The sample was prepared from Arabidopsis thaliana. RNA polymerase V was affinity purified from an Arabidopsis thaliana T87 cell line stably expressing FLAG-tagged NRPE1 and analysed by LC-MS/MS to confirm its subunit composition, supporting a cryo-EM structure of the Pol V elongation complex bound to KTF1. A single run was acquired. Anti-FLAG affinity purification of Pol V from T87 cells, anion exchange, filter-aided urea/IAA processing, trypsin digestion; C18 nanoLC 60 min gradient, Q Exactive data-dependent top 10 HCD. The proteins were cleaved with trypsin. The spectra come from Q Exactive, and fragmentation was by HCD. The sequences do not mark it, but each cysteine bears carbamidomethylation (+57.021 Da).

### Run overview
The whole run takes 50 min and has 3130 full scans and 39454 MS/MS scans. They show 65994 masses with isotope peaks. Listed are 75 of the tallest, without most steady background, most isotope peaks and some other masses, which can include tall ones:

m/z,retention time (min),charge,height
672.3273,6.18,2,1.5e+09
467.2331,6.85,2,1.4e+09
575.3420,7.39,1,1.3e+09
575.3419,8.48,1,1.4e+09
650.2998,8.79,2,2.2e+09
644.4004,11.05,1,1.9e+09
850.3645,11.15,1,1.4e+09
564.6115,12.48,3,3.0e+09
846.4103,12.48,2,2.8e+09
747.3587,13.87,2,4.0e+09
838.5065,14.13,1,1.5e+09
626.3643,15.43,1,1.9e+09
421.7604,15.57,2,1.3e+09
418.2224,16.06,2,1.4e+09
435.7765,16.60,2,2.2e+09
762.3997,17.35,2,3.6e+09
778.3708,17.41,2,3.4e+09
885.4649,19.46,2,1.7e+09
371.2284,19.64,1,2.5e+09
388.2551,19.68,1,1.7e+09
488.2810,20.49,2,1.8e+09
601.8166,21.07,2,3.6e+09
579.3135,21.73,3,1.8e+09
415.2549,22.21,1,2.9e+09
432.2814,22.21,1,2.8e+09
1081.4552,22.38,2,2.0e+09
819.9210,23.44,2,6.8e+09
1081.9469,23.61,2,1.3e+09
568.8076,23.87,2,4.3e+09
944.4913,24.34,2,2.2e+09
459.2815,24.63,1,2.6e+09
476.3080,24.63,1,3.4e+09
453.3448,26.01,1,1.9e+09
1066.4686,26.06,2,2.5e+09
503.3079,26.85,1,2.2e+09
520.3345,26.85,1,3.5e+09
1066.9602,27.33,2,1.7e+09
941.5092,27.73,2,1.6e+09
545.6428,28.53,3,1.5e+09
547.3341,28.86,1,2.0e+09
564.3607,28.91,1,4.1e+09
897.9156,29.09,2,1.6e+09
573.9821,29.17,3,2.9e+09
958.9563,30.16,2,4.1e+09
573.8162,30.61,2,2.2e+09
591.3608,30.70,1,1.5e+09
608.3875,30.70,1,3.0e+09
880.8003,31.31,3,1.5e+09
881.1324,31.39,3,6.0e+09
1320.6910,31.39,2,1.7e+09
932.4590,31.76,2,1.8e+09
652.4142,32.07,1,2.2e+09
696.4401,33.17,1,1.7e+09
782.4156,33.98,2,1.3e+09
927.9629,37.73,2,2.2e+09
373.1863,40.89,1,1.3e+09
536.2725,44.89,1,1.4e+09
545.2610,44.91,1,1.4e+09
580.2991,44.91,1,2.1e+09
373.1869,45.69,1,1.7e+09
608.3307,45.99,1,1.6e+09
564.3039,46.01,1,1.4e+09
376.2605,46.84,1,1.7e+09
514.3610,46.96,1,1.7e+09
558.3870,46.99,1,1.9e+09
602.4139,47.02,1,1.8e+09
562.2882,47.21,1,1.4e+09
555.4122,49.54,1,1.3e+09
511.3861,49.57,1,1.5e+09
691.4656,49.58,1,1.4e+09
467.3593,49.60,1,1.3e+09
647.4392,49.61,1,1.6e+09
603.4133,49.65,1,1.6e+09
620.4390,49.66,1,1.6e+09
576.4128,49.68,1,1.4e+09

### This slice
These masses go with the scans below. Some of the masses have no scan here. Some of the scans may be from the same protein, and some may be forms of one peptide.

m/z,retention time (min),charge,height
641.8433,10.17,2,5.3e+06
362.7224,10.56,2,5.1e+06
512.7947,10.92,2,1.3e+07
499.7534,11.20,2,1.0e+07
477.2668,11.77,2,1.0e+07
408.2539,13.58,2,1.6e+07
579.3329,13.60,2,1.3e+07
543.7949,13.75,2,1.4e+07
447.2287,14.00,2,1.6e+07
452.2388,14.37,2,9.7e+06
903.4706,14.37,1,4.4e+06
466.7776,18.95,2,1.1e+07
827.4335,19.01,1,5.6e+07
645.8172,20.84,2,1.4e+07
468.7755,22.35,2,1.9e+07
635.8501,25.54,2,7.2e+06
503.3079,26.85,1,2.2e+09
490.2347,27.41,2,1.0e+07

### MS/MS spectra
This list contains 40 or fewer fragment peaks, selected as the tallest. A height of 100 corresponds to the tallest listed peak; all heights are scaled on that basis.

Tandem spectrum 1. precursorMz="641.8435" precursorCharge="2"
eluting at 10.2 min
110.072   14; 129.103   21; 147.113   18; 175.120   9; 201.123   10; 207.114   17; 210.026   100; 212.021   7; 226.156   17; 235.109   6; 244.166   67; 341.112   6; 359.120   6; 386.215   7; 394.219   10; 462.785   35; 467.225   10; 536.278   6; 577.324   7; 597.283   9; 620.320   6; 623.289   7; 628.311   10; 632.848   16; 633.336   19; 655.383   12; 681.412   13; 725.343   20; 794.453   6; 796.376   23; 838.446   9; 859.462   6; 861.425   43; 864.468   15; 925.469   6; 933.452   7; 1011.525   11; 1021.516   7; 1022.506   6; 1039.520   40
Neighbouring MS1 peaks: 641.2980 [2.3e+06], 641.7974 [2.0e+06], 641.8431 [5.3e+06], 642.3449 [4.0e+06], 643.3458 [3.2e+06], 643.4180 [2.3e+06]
Likeliest peptide: ENDIRPISNPK
How sure: very strong, 99%
Competing matches: -
Ions assigned:
| m/z | ion |
|---|---|
| 244.166 | y2 |
| 1039.520 | b9 |
| 462.785 | y8²⁺ |
| 129.103 | y1-H2O |
| 633.336 | prec-NH3²⁺ |
| 147.113 | y1 |
| 226.156 | y2-H2O |
| 632.848 | prec-H2O²⁺ |
| 655.383 | y6 |
| 1011.525 | a9 |
| 628.311 | b5 |
| 201.123 | int IS |
| 838.446 | b7 |
| 1021.516 | b9-H2O |
| 577.324 | y10²⁺ |
| 341.112 | b3-H2O |
| 794.453 | y7-NH3 |
| 925.469 | b8 |
| 359.120 | b3 |
| 1022.506 | b9-NH3 |

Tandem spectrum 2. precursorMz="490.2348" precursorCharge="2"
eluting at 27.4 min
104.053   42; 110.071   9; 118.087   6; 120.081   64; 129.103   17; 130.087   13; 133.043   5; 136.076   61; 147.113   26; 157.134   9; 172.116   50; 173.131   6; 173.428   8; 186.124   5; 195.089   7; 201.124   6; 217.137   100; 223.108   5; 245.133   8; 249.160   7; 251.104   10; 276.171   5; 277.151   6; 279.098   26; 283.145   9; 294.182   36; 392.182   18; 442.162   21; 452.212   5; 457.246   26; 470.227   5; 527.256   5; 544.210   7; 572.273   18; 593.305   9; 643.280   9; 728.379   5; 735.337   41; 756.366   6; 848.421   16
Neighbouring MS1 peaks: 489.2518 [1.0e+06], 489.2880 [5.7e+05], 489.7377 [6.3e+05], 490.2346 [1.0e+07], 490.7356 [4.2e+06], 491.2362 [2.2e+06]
Likeliest peptide: MLYDYFK
How sure: very strong, 99%
Competing matches: -
Ions assigned:
| m/z | ion |
|---|---|
| 217.137 | a2 |
| 120.081 | immonium F |
| 136.076 | immonium Y |
| 104.053 | immonium M |
| 735.337 | y5 |
| 294.182 | y2 |
| 147.113 | y1 |
| 457.246 | y3 |
| 279.098 | int YD |
| 442.162 | int YDY |
| 392.182 | int LYD |
| 572.273 | y4 |
| 129.103 | y1-H2O |
| 848.421 | y6 |
| 130.087 | y1-NH3 |
| 251.104 | int YD-CO |
| 245.133 | b2 |
| 276.171 | y2-H2O |

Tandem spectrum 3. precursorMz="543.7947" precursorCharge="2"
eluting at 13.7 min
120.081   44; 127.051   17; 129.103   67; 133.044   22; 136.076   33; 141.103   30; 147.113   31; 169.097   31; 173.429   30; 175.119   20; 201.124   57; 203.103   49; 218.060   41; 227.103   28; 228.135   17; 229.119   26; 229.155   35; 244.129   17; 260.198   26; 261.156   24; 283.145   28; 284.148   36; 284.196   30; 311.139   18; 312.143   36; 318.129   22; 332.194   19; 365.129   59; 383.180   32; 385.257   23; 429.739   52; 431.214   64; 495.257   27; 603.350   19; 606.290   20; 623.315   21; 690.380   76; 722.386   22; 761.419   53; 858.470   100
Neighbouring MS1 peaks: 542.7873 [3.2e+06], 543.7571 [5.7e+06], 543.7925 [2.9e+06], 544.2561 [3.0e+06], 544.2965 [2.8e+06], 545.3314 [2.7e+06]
Likeliest peptide: VEPASSIVER
How sure: very strong, 99%
Competing matches: -
Ions assigned:
| m/z | ion |
|---|---|
| 858.470 | y8 |
| 690.380 | y6 |
| 201.124 | a2 |
| 761.419 | y7 |
| 429.739 | y8²⁺ |
| 229.119 | b2 |
| 175.119 | y1 |
| 603.350 | y5 |

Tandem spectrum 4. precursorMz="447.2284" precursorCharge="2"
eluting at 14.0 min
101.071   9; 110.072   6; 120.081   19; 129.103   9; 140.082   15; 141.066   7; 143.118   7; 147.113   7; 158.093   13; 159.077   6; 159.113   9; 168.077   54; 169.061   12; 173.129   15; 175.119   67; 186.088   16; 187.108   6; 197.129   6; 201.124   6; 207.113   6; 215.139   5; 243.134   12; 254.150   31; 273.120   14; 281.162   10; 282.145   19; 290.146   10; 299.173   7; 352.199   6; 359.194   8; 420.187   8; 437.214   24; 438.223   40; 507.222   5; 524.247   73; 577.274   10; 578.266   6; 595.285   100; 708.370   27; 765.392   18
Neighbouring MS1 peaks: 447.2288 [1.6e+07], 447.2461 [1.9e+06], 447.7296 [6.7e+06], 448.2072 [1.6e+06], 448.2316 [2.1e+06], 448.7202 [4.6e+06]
Likeliest peptide: QGIASFDR
How sure: very strong, 99%
Competing matches: -
Ions assigned:
| m/z | ion |
|---|---|
| 595.285 | y5 |
| 524.247 | y4 |
| 175.119 | y1 |
| 168.077 | b2-H2O |
| 438.223 | prec-H2O²⁺ |
| 708.370 | y6 |
| 437.214 | y3 |
| 120.081 | immonium F |
| 282.145 | b3-NH3 |
| 765.392 | y7 |
| 186.088 | b2 |
| 273.120 | y2-NH3 |
| 158.093 | a2 |
| 169.061 | b2-NH3 |
| 281.162 | b3-H2O |
| 577.274 | y5-H2O |
| 290.146 | y2 |
| 101.071 | a1 |
| 420.187 | y3-NH3 |
| 299.173 | b3 |
| 141.066 | int AS-H2O |
| 159.077 | int AS |
| 352.199 | b4-H2O |
| 507.222 | y4-NH3 |

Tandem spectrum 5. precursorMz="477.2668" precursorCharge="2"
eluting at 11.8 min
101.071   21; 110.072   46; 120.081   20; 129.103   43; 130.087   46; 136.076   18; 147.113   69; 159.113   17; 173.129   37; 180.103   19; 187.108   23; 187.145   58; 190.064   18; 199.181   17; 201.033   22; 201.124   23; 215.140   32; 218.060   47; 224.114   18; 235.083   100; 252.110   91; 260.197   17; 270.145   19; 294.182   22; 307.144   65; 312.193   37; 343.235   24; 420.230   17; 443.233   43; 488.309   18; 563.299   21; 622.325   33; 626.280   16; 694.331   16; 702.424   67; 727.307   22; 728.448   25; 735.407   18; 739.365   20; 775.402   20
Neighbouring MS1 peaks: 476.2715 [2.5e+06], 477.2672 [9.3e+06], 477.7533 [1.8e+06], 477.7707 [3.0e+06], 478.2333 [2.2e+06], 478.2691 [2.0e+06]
Likeliest peptide: NHPTLMIK
How sure: very strong, 99%
Competing matches: -
Ions assigned:
| m/z | ion |
|---|---|
| 235.083 | b2-NH3 |
| 252.110 | b2 |
| 147.113 | y1 |
| 702.424 | y6 |
| 110.072 | immonium H |
| 130.087 | y1-NH3 |
| 443.233 | int PTLM |
| 129.103 | y1-H2O |
| 312.193 | int PTL |
| 294.182 | y5-H2O²⁺ |
| 563.299 | b5 |
| 224.114 | a2 |
| 260.197 | y2 |
| 694.331 | b6 |

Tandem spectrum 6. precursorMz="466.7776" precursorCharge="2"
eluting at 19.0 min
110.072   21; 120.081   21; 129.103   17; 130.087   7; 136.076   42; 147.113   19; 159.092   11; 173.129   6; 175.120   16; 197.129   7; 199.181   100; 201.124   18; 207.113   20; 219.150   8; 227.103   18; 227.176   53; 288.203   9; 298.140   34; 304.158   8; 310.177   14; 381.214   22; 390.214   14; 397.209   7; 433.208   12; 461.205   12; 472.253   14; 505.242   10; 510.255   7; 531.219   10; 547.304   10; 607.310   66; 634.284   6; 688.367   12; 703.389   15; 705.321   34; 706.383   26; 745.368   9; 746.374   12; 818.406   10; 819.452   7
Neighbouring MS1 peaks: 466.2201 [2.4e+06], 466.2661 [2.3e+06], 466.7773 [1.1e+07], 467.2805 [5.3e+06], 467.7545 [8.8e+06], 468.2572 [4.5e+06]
Likeliest peptide: ILVPEAYK
How sure: very strong, 99%
Competing matches: -
Ions assigned:
| m/z | ion |
|---|---|
| 199.181 | a2 |
| 607.310 | y5 |
| 227.176 | b2 |
| 136.076 | immonium Y |
| 298.140 | int PEA |
| 706.383 | y6 |
| 381.214 | y3 |
| 147.113 | y1 |
| 227.103 | int PE |
| 129.103 | y1-H2O |
| 310.177 | y2 |
| 461.205 | int PEAY |
| 688.367 | y6-H2O |
| 304.158 | y5²⁺ |
| 397.209 | int VPEA |
| 130.087 | y1-NH3 |
| 510.255 | y4 |
| 197.129 | int VP |

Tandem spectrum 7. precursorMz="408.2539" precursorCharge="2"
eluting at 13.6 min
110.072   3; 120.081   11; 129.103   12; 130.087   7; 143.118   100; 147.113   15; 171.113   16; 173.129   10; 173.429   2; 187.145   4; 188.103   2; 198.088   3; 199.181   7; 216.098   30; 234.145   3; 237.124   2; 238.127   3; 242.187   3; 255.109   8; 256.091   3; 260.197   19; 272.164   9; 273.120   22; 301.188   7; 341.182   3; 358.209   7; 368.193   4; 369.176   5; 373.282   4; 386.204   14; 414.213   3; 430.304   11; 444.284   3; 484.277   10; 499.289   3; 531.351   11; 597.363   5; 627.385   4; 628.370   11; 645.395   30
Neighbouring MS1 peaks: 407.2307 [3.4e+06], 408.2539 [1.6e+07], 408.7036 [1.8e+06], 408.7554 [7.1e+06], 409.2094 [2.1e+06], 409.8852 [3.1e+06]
Likeliest peptide: AVNTGLLK
How sure: very strong, 99%
Competing matches: -
Ions assigned:
| m/z | ion |
|---|---|
| 143.118 | a2 |
| 645.395 | y6 |
| 216.098 | int NT |
| 273.120 | int NTG |
| 260.197 | y2 |
| 171.113 | b2 |
| 147.113 | y1 |
| 386.204 | b4 |
| 129.103 | y1-H2O |
| 628.370 | y6-NH3 |
| 430.304 | y4 |
| 531.351 | y5 |
| 255.109 | int NTG-H2O |
| 358.209 | a4 |
| 130.087 | y1-NH3 |
| 369.176 | b4-NH3 |
| 627.385 | y6-H2O |
| 368.193 | b4-H2O |
| 373.282 | y3 |
| 242.187 | y2-H2O |
| 198.088 | int NT-H2O |
| 188.103 | int NT-CO |

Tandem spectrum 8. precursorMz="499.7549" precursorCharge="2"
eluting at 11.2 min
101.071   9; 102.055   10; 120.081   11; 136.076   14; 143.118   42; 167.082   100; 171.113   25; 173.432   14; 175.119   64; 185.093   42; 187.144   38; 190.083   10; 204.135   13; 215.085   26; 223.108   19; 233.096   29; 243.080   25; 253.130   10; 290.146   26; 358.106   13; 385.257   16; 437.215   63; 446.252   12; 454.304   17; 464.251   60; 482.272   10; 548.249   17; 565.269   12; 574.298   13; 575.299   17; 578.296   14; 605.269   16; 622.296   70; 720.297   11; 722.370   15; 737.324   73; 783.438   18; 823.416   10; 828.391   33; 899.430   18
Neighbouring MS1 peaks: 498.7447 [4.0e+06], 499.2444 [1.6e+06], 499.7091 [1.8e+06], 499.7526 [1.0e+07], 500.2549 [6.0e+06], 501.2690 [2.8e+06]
Likeliest peptide: VASYNPYGK
How sure: strong, 90%
Competing matches: -
Ions assigned:
| m/z | ion |
|---|---|
| 464.251 | y4 |
| 143.118 | a2 |
| 828.391 | y7 |
| 171.113 | b2 |
| 899.430 | y8 |
| 136.076 | immonium Y |
| 578.296 | y5 |
| 204.135 | y2 |

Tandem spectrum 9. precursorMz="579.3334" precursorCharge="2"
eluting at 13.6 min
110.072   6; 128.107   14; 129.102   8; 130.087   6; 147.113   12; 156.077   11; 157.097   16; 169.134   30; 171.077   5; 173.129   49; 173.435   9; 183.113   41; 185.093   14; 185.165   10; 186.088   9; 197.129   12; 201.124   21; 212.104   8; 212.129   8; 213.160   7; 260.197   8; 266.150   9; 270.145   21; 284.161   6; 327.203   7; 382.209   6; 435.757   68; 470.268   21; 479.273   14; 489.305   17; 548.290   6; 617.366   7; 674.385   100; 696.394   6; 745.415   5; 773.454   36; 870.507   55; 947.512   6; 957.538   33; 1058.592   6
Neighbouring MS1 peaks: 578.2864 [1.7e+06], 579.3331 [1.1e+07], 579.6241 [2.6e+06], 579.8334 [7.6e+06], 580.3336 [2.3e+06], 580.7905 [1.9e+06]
Likeliest peptide: VTSPVGQTQLK
How sure: very strong, 99%
Competing matches: -
Ions assigned:
| m/z | ion |
|---|---|
| 674.385 | y6 |
| 435.757 | y8²⁺ |
| 870.507 | y8 |
| 173.129 | a2 |
| 183.113 | b2-H2O |
| 773.454 | y7 |
| 957.538 | y9 |
| 169.134 | int PV-CO |
| 470.268 | y9-H2O²⁺ |
| 270.145 | b3-H2O |
| 201.124 | b2 |
| 489.305 | y4 |
| 157.097 | int VG |
| 479.273 | y9²⁺ |
| 185.093 | int SP |
| 197.129 | int PV |
| 147.113 | y1 |
| 266.150 | int SPV-H2O |
| 186.088 | int GQ |
| 129.102 | y1-H2O |
| 260.197 | y2 |
| 617.366 | y5 |
| 130.087 | y1-NH3 |
| 284.161 | int SPV |
| 382.209 | int PVGQ |
| 1058.592 | y10 |

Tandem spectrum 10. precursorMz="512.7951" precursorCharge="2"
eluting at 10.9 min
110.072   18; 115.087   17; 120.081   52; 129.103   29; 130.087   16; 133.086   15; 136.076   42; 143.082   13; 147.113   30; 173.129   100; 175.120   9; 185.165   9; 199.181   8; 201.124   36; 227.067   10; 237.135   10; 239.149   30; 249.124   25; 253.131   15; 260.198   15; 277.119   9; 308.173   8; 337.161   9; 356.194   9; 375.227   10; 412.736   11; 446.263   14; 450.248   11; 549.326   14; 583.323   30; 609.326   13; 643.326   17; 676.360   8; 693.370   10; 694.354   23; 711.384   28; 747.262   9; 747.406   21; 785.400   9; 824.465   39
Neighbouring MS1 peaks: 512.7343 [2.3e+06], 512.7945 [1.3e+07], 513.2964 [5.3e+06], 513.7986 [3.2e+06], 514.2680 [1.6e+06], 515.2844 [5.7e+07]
Likeliest peptide: SLIQAHVEK
How sure: very strong, 98%
Competing matches: -
Ions assigned:
| m/z | ion |
|---|---|
| 173.129 | a2 |
| 824.465 | y7 |
| 201.124 | b2 |
| 147.113 | y1 |
| 583.323 | y5 |
| 129.103 | y1-H2O |
| 711.384 | y6 |
| 694.354 | y6-NH3 |
| 110.072 | immonium H |
| 130.087 | y1-NH3 |
| 450.248 | int IQAH |
| 412.736 | y7²⁺ |
| 375.227 | y3 |
| 237.135 | int HV |
| 693.370 | y6-H2O |
| 356.194 | y6²⁺ |
| 337.161 | int QAH |
| 308.173 | int AHV |

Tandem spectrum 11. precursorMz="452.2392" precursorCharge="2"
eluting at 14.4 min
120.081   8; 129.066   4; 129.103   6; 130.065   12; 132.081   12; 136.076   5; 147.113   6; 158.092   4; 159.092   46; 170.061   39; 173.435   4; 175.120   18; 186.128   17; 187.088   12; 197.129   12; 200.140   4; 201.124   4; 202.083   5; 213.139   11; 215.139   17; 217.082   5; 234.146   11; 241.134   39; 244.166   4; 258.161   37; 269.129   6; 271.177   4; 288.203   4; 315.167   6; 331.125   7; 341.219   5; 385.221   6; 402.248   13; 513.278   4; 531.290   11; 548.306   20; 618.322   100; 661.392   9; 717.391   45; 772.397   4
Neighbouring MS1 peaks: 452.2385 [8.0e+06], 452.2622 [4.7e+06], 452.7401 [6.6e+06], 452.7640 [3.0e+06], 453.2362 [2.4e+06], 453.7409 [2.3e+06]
Likeliest peptide: WVSENLR
How sure: very strong, 99%
Competing matches: -
Ions assigned:
| m/z | ion |
|---|---|
| 618.322 | y5 |
| 159.092 | immonium W |
| 717.391 | y6 |
| 258.161 | a2 |
| 175.120 | y1 |
| 402.248 | y3 |
| 531.290 | y4 |
| 331.125 | int SEN |
| 385.221 | y3-NH3 |
| 217.082 | int SE |
| 158.092 | y1-NH3 |
| 271.177 | y2-NH3 |
| 513.278 | y4-H2O |
| 288.203 | y2 |

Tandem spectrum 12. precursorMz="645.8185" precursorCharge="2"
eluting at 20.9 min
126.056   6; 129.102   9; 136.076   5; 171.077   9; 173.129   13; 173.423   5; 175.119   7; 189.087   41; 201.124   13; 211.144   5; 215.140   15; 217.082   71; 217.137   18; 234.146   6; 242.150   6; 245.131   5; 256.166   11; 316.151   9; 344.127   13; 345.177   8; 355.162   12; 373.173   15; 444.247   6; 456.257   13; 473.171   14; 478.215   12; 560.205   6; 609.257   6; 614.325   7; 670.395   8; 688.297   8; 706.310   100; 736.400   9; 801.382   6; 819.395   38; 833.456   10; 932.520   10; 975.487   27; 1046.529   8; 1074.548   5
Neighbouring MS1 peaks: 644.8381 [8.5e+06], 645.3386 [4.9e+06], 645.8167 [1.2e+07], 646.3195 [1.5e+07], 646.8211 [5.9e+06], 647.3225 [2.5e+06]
Likeliest peptide: SEVGVLPMDESK
How sure: very strong, 99%
Competing matches: -
Ions assigned:
| m/z | ion |
|---|---|
| 706.310 | y6 |
| 217.082 | b2 |
| 189.087 | a2 |
| 819.395 | y7 |
| 975.487 | y9 |
| 373.173 | b4 |
| 473.171 | int PMDE |
| 344.127 | int PMD |
| 478.215 | y4 |
| 355.162 | b4-H2O |
| 256.166 | int VGV |
| 129.102 | y1-H2O |
| 316.151 | b3 |
| 345.177 | y3-H2O |
| 688.297 | y6-H2O |
| 609.257 | y5 |
| 234.146 | y2 |
| 560.205 | int PMDES |
| 801.382 | y7-H2O |
| 1074.548 | y10 |
| 211.144 | int LP |

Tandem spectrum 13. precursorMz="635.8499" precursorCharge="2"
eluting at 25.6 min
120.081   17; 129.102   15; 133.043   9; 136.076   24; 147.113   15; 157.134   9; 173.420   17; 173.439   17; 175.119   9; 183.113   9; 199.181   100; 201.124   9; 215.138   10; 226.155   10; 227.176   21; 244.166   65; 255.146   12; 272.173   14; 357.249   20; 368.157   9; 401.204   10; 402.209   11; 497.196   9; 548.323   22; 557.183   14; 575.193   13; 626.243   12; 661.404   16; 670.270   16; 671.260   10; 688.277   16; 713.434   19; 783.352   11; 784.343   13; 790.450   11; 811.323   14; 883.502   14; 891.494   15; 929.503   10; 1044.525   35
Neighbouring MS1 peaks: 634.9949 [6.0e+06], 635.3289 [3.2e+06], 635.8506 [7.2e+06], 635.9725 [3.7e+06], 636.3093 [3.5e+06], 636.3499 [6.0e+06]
Likeliest peptide: ILDEDNTLLPK
How sure: very strong, 99%
Competing matches: -
Ions assigned:
| m/z | ion |
|---|---|
| 199.181 | a2 |
| 244.166 | y2 |
| 1044.525 | y9 |
| 227.176 | b2 |
| 357.249 | y3 |
| 129.102 | y1-H2O |
| 147.113 | y1 |
| 784.343 | b7-NH3 |
| 783.352 | b7-H2O |
| 226.155 | y2-H2O |
| 215.138 | int TL |
| 929.503 | y8 |

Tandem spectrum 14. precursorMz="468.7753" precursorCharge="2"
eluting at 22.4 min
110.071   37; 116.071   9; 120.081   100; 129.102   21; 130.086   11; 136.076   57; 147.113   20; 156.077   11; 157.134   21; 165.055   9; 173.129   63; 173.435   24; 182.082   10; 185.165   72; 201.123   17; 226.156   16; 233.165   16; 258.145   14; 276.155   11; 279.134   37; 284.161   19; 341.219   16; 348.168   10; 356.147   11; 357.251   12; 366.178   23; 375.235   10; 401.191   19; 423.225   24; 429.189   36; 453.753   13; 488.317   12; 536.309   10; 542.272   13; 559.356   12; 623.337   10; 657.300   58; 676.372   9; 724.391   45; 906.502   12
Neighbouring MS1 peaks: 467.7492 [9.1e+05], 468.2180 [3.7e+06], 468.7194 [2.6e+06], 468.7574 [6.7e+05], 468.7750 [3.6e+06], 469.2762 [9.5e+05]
Likeliest peptide: VITSIFEK
How sure: very strong, 99%
Competing matches: -
Ions assigned:
| m/z | ion |
|---|---|
| 120.081 | immonium F |
| 185.165 | a2 |
| 724.391 | y6 |
| 423.225 | y3 |
| 129.102 | y1-H2O |
| 147.113 | y1 |
| 258.145 | y2-H2O |
| 276.155 | y2 |
| 130.086 | y1-NH3 |
| 536.309 | y4 |
| 623.337 | y5 |

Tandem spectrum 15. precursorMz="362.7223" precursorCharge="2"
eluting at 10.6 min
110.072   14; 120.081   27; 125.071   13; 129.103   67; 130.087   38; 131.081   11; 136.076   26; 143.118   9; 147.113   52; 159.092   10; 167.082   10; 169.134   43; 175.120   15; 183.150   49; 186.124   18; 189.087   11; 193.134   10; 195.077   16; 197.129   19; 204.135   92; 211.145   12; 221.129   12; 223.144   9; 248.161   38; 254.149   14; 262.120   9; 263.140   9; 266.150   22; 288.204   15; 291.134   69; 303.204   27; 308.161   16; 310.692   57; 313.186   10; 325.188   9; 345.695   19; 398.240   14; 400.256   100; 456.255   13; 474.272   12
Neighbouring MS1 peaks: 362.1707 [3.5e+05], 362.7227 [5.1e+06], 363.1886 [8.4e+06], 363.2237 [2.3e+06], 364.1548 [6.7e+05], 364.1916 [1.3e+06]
Likeliest peptide: NPIPVGK
How sure: strong, 95%
Competing matches: -
Ions assigned:
| m/z | ion |
|---|---|
| 400.256 | y4 |
| 204.135 | y2 |
| 129.103 | y1-H2O |
| 147.113 | y1 |
| 130.087 | y1-NH3 |
| 303.204 | y3 |
| 186.124 | y2-H2O |
| 308.161 | b3-NH3 |
| 195.077 | b2-NH3 |
| 254.149 | int PVG |
| 325.188 | b3 |

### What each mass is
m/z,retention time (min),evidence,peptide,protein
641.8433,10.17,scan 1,ENDIRPISNPK,GLU2
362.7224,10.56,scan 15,NPIPVGK,GLU2
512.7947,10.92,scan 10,SLIQAHVEK,GLU2
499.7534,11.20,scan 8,VASYNPYGK,GLU2
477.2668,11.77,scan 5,NHPTLMIK,GLU2
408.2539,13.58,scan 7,AVNTGLLK,GLU2
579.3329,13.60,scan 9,VTSPVGQTQLK,GLU2
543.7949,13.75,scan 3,VEPASSIVER,GLU2
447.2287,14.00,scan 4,QGIASFDR,GLU2
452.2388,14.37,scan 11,WVSENLR,GLU2
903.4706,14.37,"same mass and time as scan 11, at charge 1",WVSENLR,GLU2
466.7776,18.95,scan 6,ILVPEAYK,GLU2 (or a close relative)
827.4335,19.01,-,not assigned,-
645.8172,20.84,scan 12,SEVGVLPMDESK,GLU2
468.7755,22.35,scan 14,VITSIFEK,GLU2
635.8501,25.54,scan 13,ILDEDNTLLPK,GLU2
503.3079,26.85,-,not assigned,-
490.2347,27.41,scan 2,MLYDYFK,GLU2 (or a close relative)

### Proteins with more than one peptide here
- Scans 1, 2, 3, 4, 5, 6, 7, 8, 9, 10, 11, 12, 13, 14 and 15: 15 peptides of Ferredoxin-dependent glutamate synthase 2, chloroplastic (GLU2, Q9T0P4). These scans cover residues 169-176, 199-206, 368-378, 405-420, 478-489, 521-536, 601-607, 818-825, 956-972, 1532-1542 and 1553-1572 of its 1629 residues. 2 of the peptides could also come from a close relative.